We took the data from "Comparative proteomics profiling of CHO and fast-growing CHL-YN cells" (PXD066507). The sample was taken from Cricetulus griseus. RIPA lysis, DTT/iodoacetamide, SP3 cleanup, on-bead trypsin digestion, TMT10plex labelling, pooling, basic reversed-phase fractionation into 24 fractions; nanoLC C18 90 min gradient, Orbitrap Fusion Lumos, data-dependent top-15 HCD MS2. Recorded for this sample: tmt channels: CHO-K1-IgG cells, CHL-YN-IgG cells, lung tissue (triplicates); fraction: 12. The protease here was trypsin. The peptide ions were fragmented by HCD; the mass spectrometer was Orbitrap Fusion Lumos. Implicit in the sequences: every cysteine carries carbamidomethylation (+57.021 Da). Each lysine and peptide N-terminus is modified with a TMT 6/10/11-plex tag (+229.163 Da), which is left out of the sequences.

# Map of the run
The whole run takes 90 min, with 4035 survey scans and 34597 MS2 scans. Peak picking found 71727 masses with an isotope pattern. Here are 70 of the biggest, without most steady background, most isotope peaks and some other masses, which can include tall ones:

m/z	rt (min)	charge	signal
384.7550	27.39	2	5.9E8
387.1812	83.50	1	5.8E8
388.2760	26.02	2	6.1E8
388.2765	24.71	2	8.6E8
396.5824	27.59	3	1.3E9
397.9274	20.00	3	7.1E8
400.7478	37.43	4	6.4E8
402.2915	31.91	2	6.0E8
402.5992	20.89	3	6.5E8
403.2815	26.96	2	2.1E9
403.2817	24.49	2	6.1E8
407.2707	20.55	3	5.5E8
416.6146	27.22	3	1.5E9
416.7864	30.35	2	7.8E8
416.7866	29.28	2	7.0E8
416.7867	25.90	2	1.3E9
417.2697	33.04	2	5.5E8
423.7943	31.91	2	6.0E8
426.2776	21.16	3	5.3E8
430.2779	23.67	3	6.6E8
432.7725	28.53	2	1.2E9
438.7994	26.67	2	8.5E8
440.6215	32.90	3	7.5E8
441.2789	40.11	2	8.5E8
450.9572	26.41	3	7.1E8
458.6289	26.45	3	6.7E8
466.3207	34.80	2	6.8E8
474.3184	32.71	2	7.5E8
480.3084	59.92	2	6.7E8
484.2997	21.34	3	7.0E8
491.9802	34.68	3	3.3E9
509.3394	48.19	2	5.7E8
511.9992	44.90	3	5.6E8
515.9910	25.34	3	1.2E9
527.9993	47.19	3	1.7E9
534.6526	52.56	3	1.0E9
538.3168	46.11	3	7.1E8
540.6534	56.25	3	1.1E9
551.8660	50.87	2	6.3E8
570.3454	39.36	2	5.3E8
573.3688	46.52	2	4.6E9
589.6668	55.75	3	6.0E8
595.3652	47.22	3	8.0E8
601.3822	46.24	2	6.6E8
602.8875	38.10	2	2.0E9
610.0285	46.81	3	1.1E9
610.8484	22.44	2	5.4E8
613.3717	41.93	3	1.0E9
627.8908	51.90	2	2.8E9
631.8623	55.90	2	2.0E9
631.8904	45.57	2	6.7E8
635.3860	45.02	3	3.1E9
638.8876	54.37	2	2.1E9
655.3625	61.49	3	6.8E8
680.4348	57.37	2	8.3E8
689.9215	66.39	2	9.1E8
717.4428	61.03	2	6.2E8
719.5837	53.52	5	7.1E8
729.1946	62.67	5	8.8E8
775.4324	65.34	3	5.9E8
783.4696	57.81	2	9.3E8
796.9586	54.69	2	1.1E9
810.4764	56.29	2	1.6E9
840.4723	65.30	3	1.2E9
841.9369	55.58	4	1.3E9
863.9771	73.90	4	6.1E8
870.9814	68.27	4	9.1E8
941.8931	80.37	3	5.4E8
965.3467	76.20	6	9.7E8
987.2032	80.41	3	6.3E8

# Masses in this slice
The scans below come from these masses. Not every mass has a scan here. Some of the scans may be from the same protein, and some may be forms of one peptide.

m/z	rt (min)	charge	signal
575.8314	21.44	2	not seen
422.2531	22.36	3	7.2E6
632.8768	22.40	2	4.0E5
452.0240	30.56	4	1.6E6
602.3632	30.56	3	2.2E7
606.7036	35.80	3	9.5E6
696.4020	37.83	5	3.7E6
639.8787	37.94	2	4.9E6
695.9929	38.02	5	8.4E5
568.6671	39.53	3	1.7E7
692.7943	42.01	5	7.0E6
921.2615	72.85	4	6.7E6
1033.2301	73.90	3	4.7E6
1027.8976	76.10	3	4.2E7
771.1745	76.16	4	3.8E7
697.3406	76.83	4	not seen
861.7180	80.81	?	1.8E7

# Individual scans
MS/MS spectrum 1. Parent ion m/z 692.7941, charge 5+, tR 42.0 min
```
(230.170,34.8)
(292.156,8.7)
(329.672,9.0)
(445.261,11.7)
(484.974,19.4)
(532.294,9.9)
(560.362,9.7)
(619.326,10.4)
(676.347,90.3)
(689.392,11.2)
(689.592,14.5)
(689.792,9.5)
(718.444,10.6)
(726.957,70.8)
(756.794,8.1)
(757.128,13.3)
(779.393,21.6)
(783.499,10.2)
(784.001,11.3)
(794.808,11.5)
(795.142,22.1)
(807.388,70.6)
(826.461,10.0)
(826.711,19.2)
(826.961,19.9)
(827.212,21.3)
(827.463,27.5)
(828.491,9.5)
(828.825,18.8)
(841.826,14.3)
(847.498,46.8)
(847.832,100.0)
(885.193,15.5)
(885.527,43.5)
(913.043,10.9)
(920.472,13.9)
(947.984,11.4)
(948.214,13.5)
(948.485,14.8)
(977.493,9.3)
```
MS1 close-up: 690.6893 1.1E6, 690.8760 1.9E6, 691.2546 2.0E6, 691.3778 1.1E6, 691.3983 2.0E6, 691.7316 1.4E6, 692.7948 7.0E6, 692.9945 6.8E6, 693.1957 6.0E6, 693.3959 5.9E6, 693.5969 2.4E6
Annotation: 560.36 y3 +PSK | 726.96 y9^2 | 484.97 y9^3 | 783.50 y10^2 +L | 756.79 y14^3 | 794.81 y15^3 +N | 828.49 y16^3 +T | 847.50 y17^3 +G | 885.19 y18^3 +L | 445.26 b2 +SQ | 532.29 b3 +S | 619.33 b4 +S | 676.35 b5 +G | 807.39 b6 +M | 920.47 b7 +L | 977.49 b8 +G | 947.98 b14^2 | 718.44 y9-NH3^2 | 779.39 a6 | 689.39 precursor-NH3^5 | 230.17 tag ion | 689.59 precursor-NH3^5 13C | 689.79 precursor-NH3^5 13C2 | 757.13 y14^3 13C | 784.00 y10^2 13C | 795.14 y15^3 13C | 828.83 y16^3 13C | 847.83 y17^3 13C | 885.53 y18^3 13C | 948.49 b14^2 13C
Best candidate: SQSSGMLGTNSKEELPQGKPRPSK
Certainty: 0.99
Close rivals: none found
Source protein: NADH dehydrogenase [ubiquinone] flavoprotein 3, mitochondrial (Ndufv3, G3HLE5)

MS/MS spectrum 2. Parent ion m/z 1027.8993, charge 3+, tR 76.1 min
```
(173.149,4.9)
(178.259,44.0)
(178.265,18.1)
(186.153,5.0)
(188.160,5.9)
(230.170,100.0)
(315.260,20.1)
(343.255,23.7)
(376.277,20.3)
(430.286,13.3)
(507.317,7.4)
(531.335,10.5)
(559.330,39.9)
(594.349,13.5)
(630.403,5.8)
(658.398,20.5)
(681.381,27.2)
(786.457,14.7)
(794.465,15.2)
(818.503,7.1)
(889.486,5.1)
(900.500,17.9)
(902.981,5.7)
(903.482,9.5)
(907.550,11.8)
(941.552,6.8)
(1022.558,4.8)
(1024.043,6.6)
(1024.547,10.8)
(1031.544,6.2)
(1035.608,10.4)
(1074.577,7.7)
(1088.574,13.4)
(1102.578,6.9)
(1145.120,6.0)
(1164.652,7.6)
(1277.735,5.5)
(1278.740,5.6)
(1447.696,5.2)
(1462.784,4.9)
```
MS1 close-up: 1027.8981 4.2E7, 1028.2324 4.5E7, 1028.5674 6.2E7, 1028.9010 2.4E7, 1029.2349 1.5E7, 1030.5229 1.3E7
Annotation: 376.28 y1 +K | 507.32 y2 +M | 594.35 y3 +S | 681.38 y4 +S | 794.47 y5 +L | 907.55 y6 +L | 1035.61 y7 +Q | 1164.65 y8 +E | 1277.74 y9 +L | 343.26 b1 +L | 430.29 b2 +S | 559.33 b3 +E | 658.40 b4 +V | 786.46 b5 +Q | 900.50 b6 +N | 1031.54 b7 +M | 1102.58 b8 +A | 1447.70 b11 +SEE | 902.98 b12^2 +K | 1024.04 b14^2 +LE | 315.26 a1 | 531.34 a3 | 630.40 a4 | 1074.58 a8 | 230.17 tag ion | 903.48 b12^2 13C | 1024.55 b14^2 13C | 1278.74 y9 13C
Best candidate: LSEVQNMASEEKLEQLLSSMK
Certainty: 0.99
Close rivals: none found
Source protein: Isocitrate dehydrogenase [NAD] subunit, mitochondrial (Idh3b, G3H450)

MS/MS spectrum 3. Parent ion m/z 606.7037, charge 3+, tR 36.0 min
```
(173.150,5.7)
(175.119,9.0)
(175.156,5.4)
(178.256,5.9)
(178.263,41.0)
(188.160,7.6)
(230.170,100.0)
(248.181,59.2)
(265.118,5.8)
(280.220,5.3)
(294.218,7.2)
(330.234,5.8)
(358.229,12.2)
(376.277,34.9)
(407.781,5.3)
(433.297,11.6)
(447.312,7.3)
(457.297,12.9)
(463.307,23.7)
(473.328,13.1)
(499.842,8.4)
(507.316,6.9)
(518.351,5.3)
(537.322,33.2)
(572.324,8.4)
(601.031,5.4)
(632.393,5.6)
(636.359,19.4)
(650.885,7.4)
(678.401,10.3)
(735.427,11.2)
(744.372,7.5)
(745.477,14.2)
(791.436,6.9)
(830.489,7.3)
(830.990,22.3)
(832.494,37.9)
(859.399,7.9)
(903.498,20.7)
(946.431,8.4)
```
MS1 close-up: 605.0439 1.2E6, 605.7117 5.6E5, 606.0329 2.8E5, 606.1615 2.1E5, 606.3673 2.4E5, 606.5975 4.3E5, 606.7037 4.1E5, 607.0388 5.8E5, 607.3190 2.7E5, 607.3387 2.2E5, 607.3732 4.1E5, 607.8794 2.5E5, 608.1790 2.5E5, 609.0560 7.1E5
Annotation: 376.28 y1 +K | 463.31 y2 +S | 903.50 y6 | 358.23 b2 +GA | 457.30 b3 +V | 678.40 b9^2 | 330.23 a2 | 601.03 precursor-NH3^3 | 230.17 tag ion
Best candidate: GAVTKPVEDSK
Certainty: 0.99
Close rivals: none found
Source protein: NADH dehydrogenase [ubiquinone] flavoprotein 3, mitochondrial (Ndufv3, G3HLE5)

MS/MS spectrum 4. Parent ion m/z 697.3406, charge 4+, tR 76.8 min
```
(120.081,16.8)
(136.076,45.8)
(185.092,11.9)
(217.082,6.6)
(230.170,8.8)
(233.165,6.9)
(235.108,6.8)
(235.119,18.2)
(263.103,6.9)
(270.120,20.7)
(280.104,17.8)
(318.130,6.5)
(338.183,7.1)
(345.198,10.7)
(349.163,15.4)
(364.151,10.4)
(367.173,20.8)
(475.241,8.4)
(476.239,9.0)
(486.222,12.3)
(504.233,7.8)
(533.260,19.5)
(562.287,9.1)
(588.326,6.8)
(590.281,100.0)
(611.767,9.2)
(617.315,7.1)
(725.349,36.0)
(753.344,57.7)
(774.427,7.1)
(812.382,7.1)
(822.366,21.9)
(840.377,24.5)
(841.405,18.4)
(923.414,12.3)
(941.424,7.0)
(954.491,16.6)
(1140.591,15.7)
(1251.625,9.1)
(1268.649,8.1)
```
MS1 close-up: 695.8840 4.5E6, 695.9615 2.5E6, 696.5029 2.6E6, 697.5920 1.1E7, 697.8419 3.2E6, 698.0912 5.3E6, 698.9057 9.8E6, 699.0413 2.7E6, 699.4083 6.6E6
Annotation: 270.12 y3 +HGG | 367.17 y4 +P | 504.23 y5 +H | 617.32 y6 +L | 841.41 y8 +SH | 954.49 y9 +I | 1140.59 y11 +SV | 1268.65 y12 +Q | 345.20 b1 +D | 476.24 b2 +M | 533.26 b3 +G | 590.28 b4 +G | 753.34 b5 +Y | 840.38 b6 +S | 941.42 b7 +T | 349.16 y4-H2O | 1251.63 y12-NH3 | 822.37 b6-H2O | 923.41 b7-H2O | 562.29 a4 | 725.35 a5 | 812.38 a6 | 217.08 internal-TD | 235.11 internal-DF-CO | 235.12 internal-HP | 263.10 internal-DF | 318.13 internal-TTD | 338.18 internal-ISH | 364.15 internal-TDF | 475.24 internal-SHLH | 120.08 imm(F) | 136.08 imm(Y) | 230.17 tag ion
Best candidate: DMGGYSTTTDFIQSVISHLHPHGG
Certainty: 0.99
Close rivals: none found
Source protein: Isocitrate dehydrogenase [NAD] subunit, mitochondrial (Idh3b, G3H450)

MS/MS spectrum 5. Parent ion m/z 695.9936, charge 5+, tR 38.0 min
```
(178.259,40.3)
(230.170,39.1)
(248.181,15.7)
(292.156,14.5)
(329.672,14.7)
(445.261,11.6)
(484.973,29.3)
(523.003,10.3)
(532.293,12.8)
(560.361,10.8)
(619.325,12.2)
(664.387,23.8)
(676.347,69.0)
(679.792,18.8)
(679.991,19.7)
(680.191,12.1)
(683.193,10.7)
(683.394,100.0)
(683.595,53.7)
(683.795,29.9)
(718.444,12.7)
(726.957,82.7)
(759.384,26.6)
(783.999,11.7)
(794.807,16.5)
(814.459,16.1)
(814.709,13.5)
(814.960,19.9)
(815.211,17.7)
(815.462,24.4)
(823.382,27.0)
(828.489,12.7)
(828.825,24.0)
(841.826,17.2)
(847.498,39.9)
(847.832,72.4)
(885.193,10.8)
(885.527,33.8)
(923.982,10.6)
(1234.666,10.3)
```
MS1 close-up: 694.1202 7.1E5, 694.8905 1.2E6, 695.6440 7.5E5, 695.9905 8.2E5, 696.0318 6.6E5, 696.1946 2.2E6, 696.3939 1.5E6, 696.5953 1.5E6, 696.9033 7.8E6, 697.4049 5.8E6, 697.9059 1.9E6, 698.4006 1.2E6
Relative to scan 1, the neutral mass is about 16.00 Da heavier. The peaks in common include scan 1's b5, y3, y9^2, y9^3, y15^3, y16^3, y17^3 and y18^3. Moved by the same mass: scan 1's b6 to 823.38.
Annotation: 560.36 y3 +PSK | 726.96 y9^2 | 484.97 y9^3 | 794.81 y15^3 | 828.49 y16^3 +T | 847.50 y17^3 +G | 885.19 y18^3 +L | 445.26 b2 +SQ | 532.29 b3 +S | 619.33 b4 +S | 676.35 b5 +G | 823.38 b6 +M[Oxidation] | 718.44 y9-NH3^2 | 759.38 b6-CH4SO | 683.19 precursor-CH4SO^5 | 230.17 tag ion | 828.83 y16^3 13C | 847.83 y17^3 13C
Best candidate: SQSSGM[Oxidation]LGTNSKEELPQGKPRPSK
Certainty: 0.90
Close rivals: none found
Source protein: NADH dehydrogenase [ubiquinone] flavoprotein 3, mitochondrial (Ndufv3, G3HLE5)

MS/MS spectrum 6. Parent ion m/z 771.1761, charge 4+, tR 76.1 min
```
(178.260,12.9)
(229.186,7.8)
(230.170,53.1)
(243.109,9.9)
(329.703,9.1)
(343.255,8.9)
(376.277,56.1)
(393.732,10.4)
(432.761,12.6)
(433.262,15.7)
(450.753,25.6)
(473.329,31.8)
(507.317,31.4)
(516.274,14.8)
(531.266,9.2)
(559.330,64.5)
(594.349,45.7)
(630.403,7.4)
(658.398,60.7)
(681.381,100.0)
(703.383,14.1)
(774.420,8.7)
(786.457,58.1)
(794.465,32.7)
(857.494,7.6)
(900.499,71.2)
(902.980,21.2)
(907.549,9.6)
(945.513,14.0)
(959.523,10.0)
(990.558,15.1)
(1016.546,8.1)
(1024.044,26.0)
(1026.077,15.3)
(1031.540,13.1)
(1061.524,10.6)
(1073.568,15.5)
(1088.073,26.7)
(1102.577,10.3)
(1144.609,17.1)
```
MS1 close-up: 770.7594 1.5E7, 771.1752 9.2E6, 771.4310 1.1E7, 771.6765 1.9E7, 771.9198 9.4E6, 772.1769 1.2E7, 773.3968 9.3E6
The same neutral mass as scan 2, in a different charge state and at about the same time. The peaks in common include that scan's b12^2, b14^2, y1, y2, y3, y4, y5 and y6.
Annotation: 376.28 y1 +K | 507.32 y2 +M | 594.35 y3 +S | 681.38 y4 +S | 794.47 y5 +L | 907.55 y6 +L | 990.56 y13^2 | 1026.08 y14^2 +A | 343.26 b1 +L | 559.33 b3 +SE | 658.40 b4 +V | 786.46 b5 +Q | 900.50 b6 +N | 1031.54 b7 +M | 1102.58 b8 +A | 902.98 b12^2 | 959.52 b13^2 +L | 1024.04 b14^2 +E | 1088.07 b15^2 +Q | 1144.61 b16^2 +L | 630.40 a4 | 243.11 internal-QN | 703.38 internal-SEEK | 230.17 tag ion
Best candidate: LSEVQNMASEEKLEQLLSSMK
Certainty: 0.99
Close rivals: none found
Source protein: Isocitrate dehydrogenase [NAD] subunit, mitochondrial (Idh3b, G3H450)

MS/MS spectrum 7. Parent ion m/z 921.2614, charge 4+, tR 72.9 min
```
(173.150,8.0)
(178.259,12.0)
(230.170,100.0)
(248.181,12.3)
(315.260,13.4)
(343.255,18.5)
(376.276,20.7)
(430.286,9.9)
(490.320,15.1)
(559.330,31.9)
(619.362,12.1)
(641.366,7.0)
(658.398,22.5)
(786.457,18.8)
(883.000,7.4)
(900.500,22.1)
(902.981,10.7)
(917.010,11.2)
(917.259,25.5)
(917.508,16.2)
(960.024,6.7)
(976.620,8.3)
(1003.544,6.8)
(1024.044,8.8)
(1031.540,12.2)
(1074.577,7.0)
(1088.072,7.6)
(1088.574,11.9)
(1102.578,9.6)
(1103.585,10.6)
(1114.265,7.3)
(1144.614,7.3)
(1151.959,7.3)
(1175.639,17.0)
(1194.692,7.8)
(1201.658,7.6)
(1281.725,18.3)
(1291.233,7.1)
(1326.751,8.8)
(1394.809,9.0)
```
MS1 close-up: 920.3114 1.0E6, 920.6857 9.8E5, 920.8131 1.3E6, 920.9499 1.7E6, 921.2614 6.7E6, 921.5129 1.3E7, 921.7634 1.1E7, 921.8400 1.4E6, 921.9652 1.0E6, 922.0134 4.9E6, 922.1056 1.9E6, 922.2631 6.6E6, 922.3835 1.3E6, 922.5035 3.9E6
Compared with scan 2, the neutral mass is about 600.34 Da heavier. The peaks in common include scan 2's b4, b5, b6, b7, b8, b12^2, b14^2 and y1. Shifted by that mass: that scan's y3 to 1194.69 (y6 here), y4 to 1281.73 (y7 here), y5 to 1394.81 (y8 here).
Annotation: 376.28 y1 +K | 490.32 y2 +N | 619.36 y3 +E | 976.62 y4 +K | 1194.69 y6 +SM | 1281.73 y7 +S | 641.37 y7^2 | 1394.81 y8 +L | 883.00 y11^2 +EQL | 343.26 b1 +L | 430.29 b2 +S | 559.33 b3 +E | 658.40 b4 +V | 786.46 b5 +Q | 900.50 b6 +N | 1031.54 b7 +M | 1102.58 b8 +A | 902.98 b12^2 | 1024.04 b14^2 +LE | 1088.07 b15^2 +Q | 1144.61 b16^2 +L | 315.26 a1 | 1003.54 a7 | 1074.58 a8 | 917.01 precursor-NH3^4 | 230.17 tag ion | 917.26 precursor-NH3^4 13C | 917.51 precursor-NH3^4 13C2 | 1088.57 b15^2 13C | 1103.59 b8 13C
Best candidate: LSEVQNMASEEKLEQLLSSMKENK
Certainty: 0.99
Close rivals: none found
Source protein: Isocitrate dehydrogenase [NAD] subunit, mitochondrial (Idh3b, G3H450)

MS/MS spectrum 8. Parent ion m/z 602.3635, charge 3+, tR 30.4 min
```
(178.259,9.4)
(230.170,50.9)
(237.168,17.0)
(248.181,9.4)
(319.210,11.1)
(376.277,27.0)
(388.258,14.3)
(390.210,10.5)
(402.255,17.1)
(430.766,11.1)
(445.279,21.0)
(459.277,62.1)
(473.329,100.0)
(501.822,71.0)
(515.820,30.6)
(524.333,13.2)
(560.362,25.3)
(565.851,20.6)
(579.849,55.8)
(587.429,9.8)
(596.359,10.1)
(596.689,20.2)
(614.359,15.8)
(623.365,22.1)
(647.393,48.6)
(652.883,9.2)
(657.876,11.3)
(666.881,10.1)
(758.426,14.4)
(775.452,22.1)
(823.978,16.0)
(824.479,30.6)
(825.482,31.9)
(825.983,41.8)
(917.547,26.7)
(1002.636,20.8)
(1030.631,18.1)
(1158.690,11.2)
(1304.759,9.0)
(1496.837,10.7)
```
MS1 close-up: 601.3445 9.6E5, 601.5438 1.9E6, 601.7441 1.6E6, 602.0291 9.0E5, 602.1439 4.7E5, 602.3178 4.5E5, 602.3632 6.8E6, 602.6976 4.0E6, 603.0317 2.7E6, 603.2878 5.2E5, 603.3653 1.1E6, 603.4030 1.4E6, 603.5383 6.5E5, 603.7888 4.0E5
Annotation: 376.28 y1 +K | 473.33 y2 +P | 237.17 y2^2 | 560.36 y3 +S | 647.39 y4 +S | 775.45 y5 +Q | 587.43 b1 +K | 402.26 b3^2 +SE | 430.77 b4^2 +G | 917.55 b5 +G | 459.28 b5^2 | 1030.63 b6 +I | 515.82 b6^2 | 1158.69 b7 +Q | 579.85 b7^2 | 623.37 b8^2 +S | 666.88 b9^2 +S | 758.43 y5-NH3 | 614.36 b8-H2O^2 | 657.88 b9-H2O^2 | 1002.64 a6 | 596.36 precursor-H2O^3 | 596.69 precursor-NH3^3 | 230.17 tag ion
Best candidate: KSEGGIQSSPK
Certainty: 0.99
Close rivals: none found
Source protein: NADH dehydrogenase [ubiquinone] flavoprotein 3, mitochondrial (Ndufv3, G3HLE5)

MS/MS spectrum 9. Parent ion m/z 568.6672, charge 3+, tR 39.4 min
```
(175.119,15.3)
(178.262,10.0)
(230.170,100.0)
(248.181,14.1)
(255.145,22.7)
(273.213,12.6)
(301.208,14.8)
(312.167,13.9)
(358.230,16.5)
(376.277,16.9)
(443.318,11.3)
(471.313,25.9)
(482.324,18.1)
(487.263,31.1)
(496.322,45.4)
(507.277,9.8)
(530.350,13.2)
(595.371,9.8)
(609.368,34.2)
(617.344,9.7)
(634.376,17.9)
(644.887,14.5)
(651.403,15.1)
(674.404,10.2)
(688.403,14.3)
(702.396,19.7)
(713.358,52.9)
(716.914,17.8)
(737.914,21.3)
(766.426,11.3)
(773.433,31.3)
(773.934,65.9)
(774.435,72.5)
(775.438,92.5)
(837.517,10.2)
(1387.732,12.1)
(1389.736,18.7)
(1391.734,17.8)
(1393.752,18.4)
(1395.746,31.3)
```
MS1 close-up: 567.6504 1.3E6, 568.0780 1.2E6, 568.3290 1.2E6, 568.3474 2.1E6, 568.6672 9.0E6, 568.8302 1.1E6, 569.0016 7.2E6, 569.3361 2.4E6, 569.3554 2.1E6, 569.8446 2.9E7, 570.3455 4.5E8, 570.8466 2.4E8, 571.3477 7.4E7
Annotation: 175.12 y1 +R | 487.26 y5 | 713.36 y7 +PE | 617.34 y9^2 +YK | 702.40 y11^2 +GL | 301.21 b1 +A | 358.23 b2 +G | 471.31 b3 +L | 634.38 b4 +Y | 496.32 b5^2 +K | 609.37 b7^2 +PE | 644.89 b8^2 +A | 688.40 b9^2 +S | 716.91 b10^2 +G | 255.15 y2-NH3 | 312.17 y3-NH3 | 273.21 a1 | 443.32 a3 | 230.17 tag ion
Best candidate: AGLYKPEASGPR
Certainty: 0.99
Close rivals: none found
Source protein: NADH dehydrogenase [ubiquinone] flavoprotein 3, mitochondrial (Ndufv3, G3HLE5)

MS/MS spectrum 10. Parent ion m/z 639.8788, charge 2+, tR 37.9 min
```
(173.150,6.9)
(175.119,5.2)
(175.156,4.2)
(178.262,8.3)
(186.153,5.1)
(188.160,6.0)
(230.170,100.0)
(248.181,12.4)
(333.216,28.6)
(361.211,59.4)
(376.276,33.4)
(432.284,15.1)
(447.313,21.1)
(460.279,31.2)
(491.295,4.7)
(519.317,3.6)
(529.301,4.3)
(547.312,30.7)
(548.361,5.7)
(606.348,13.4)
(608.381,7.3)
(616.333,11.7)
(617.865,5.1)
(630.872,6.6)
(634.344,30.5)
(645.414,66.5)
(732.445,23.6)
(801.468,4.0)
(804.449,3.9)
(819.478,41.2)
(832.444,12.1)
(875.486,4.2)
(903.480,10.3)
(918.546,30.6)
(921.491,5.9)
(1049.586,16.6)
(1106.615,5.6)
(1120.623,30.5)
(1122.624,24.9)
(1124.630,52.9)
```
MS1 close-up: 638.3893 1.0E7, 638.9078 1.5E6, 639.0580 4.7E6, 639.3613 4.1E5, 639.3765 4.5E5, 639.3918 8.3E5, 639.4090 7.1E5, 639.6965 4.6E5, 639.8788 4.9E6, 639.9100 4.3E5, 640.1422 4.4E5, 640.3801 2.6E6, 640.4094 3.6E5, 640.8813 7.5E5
Annotation: 376.28 y1 +K | 447.31 y2 +A | 548.36 y3 +T | 645.41 y4 +P | 732.45 y5 +S | 819.48 y6 +S | 918.55 y7 +V | 361.21 b1 +M | 460.28 b2 +V | 547.31 b3 +S | 634.34 b4 +S | 832.44 b6 +PT | 903.48 b7 +A | 801.47 y6-H2O | 529.30 b3-H2O | 616.33 b4-H2O | 333.22 a1 | 432.28 a2 | 519.32 a3 | 606.35 a4 | 804.45 a6 | 875.49 a7 | 630.87 precursor-H2O^2 | 230.17 tag ion
Best candidate: MVSSPTAK
Certainty: 0.99
Close rivals: none found
Source protein: G-rich sequence factor 1 (I79_018295, G3I4B6)

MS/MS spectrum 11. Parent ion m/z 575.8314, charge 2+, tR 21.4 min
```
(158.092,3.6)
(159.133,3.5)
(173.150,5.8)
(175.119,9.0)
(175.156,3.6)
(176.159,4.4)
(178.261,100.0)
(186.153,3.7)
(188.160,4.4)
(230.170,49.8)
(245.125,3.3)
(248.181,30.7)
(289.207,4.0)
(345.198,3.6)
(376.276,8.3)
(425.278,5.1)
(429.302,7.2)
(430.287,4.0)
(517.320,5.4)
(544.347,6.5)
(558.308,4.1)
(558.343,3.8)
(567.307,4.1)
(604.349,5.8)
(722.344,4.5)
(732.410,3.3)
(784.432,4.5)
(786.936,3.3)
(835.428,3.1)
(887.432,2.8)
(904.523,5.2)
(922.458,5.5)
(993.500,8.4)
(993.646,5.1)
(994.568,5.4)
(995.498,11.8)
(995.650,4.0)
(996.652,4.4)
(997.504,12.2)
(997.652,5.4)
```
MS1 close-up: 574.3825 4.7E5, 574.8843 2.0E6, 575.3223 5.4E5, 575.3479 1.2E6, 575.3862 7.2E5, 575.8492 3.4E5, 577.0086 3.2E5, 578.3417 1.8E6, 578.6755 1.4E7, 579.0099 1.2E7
Annotation: nothing assigned
Best candidate: not identified

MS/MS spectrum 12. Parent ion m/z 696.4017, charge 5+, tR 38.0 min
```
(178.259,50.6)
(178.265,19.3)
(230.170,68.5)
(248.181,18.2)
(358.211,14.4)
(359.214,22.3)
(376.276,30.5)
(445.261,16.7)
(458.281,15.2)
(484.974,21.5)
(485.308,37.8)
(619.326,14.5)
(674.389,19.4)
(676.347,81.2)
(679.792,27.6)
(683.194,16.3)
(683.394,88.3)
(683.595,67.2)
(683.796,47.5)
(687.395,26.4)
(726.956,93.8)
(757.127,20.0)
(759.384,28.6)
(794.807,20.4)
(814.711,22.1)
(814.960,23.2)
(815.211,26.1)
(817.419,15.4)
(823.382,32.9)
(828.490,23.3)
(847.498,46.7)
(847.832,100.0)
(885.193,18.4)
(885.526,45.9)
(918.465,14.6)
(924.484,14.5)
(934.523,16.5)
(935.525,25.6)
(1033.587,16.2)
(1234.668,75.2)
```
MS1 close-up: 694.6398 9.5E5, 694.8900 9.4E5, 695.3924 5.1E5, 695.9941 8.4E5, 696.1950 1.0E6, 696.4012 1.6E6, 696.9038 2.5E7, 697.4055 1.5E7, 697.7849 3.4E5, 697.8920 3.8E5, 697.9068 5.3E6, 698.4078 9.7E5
Annotation: 376.28 y1 +K | 726.96 y9^2 | 484.97 y9^3 | 794.81 y15^3 | 828.49 y16^3 +T | 847.50 y17^3 +G | 885.19 y18^3 +L | 445.26 b2 +SQ | 619.33 b4 +SS | 676.35 b5 +G | 823.38 b6 +M[Oxidation] | 759.38 b6-CH4SO | 683.19 precursor-CH4SO^5 | 230.17 tag ion | 485.31 y9^3 13C | 683.39 precursor-CH4SO^5 13C | 683.60 precursor-CH4SO^5 13C2 | 683.80 precursor-CH4SO^5 13C3 | 847.83 y17^3 13C | 885.53 y18^3 13C
Best candidate: SQSSGM[Oxidation]LGTNSKEELPQGKPRPSK isolated at M+2
Certainty: 0.80
Close rivals: SQSSGM[Oxidation]LGTN[Deamidated]SKEELPQGKPRPSK isolated at M+1 (prob. 0.05); none of these (prob. 0.15)
The 1 Da shift has two readings: isotope or deamidation.
Source protein: NADH dehydrogenase [ubiquinone] flavoprotein 3, mitochondrial (Ndufv3, G3HLE5)

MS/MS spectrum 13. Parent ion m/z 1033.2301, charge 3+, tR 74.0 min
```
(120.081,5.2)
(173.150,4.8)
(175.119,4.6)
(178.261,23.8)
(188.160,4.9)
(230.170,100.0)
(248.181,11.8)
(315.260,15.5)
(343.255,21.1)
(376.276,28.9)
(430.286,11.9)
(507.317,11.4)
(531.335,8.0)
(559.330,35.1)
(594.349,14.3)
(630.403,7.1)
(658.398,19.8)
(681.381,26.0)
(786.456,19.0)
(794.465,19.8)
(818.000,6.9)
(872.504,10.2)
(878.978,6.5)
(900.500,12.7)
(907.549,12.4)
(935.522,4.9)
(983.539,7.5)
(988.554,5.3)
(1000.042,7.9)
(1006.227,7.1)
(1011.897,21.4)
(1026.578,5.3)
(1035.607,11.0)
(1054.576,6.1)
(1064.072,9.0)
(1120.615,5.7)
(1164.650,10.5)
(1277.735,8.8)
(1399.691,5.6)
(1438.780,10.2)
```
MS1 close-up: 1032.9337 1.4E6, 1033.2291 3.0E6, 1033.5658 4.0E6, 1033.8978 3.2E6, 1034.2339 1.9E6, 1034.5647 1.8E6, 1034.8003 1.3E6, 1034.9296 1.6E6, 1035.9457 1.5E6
Compared with scan 2, this peptide measures about 15.99 Da heavier. Shared peaks include that scan's y2, y3, y4, y5, y6, y7, y8 and y9.
Annotation: 376.28 y1 +K | 507.32 y2 +M | 594.35 y3 +S | 681.38 y4 +S | 794.47 y5 +L | 907.55 y6 +L | 1035.61 y7 +Q | 1164.65 y8 +E | 1277.74 y9 +L | 818.00 y10^2 +K | 343.26 b1 +L | 430.29 b2 +S | 559.33 b3 +E | 658.40 b4 +V | 786.46 b5 +Q | 900.50 b6 +N | 983.54 b7-CH4SO | 1054.58 b8-CH4SO | 1399.69 b11-CH4SO | 315.26 a1 | 531.34 a3 | 630.40 a4 | 872.50 a6 | 1011.90 precursor-CH4SO^3 | 230.17 tag ion
Best candidate: LSEVQNM[Oxidation]ASEEKLEQLLSSMK
Certainty: 0.99
Close rivals: none found
Source protein: Isocitrate dehydrogenase [NAD] subunit, mitochondrial (Idh3b, G3H450)

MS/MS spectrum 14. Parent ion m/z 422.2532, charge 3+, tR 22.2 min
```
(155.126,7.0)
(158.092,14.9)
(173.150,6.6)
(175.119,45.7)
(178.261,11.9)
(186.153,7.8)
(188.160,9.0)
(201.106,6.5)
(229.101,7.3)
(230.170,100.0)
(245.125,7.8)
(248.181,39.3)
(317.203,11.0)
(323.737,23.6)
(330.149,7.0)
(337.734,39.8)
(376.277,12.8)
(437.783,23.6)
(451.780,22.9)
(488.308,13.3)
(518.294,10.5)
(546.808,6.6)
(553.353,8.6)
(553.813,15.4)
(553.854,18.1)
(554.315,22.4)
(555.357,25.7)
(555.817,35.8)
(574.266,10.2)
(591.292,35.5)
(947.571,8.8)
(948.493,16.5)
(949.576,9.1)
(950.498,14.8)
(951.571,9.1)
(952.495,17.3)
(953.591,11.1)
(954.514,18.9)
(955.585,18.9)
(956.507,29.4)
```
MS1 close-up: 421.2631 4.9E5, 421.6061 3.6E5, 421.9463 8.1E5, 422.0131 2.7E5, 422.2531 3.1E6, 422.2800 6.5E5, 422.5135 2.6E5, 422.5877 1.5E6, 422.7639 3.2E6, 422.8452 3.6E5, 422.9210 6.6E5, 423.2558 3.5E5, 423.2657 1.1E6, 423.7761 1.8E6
Annotation: 175.12 y1 +R | 591.29 y5 | 317.20 b1 +S | 337.73 b2^2 +K | 451.78 b4^2 +PM | 158.09 y1-NH3 | 245.13 y2-NH3 | 574.27 y5-NH3 | 330.15 internal-PMT | 230.17 tag ion
Best candidate: SKPMTSR
Certainty: 0.98
Close rivals: none found
Source protein: NADH dehydrogenase [ubiquinone] flavoprotein 3, mitochondrial (Ndufv3, G3HLE5)

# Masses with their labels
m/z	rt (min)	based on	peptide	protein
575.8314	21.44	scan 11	no label	-
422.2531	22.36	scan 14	SKPMTSR	Ndufv3
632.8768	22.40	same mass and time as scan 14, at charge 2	SKPMTSR	Ndufv3
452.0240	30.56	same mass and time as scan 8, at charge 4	KSEGGIQSSPK	Ndufv3
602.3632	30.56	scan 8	KSEGGIQSSPK	Ndufv3
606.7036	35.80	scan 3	GAVTKPVEDSK	Ndufv3
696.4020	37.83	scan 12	SQSSGM[Oxidation]LGTNSKEELPQGKPRPSK isolated at M+2 (uncertain)	Ndufv3
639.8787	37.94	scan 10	MVSSPTAK	G-rich sequence factor 1 (G3I4B6)
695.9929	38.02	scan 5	SQSSGM[Oxidation]LGTNSKEELPQGKPRPSK	Ndufv3
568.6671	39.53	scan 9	AGLYKPEASGPR	Ndufv3
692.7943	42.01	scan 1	SQSSGMLGTNSKEELPQGKPRPSK	Ndufv3
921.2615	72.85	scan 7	LSEVQNMASEEKLEQLLSSMKENK	Idh3b
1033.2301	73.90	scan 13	LSEVQNM[Oxidation]ASEEKLEQLLSSMK	Idh3b
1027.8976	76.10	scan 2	LSEVQNMASEEKLEQLLSSMK	Idh3b
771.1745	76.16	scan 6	LSEVQNMASEEKLEQLLSSMK	Idh3b
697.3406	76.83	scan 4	DMGGYSTTTDFIQSVISHLHPHGG	Idh3b
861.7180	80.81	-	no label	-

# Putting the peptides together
- Scans 1, 3, 5, 8, 9, 12 and 14: 5 peptides of NADH dehydrogenase [ubiquinone] flavoprotein 3, mitochondrial (Ndufv3, G3HLE5). These scans cover residues 40-50, 184-195, 229-239 and 243-273 of its 472 residues.
- Scans 2, 4, 6, 7 and 13: 3 peptides of Isocitrate dehydrogenase [NAD] subunit, mitochondrial (Idh3b, G3H450). These scans cover residues 85-108 and 362-385 of its 385 residues.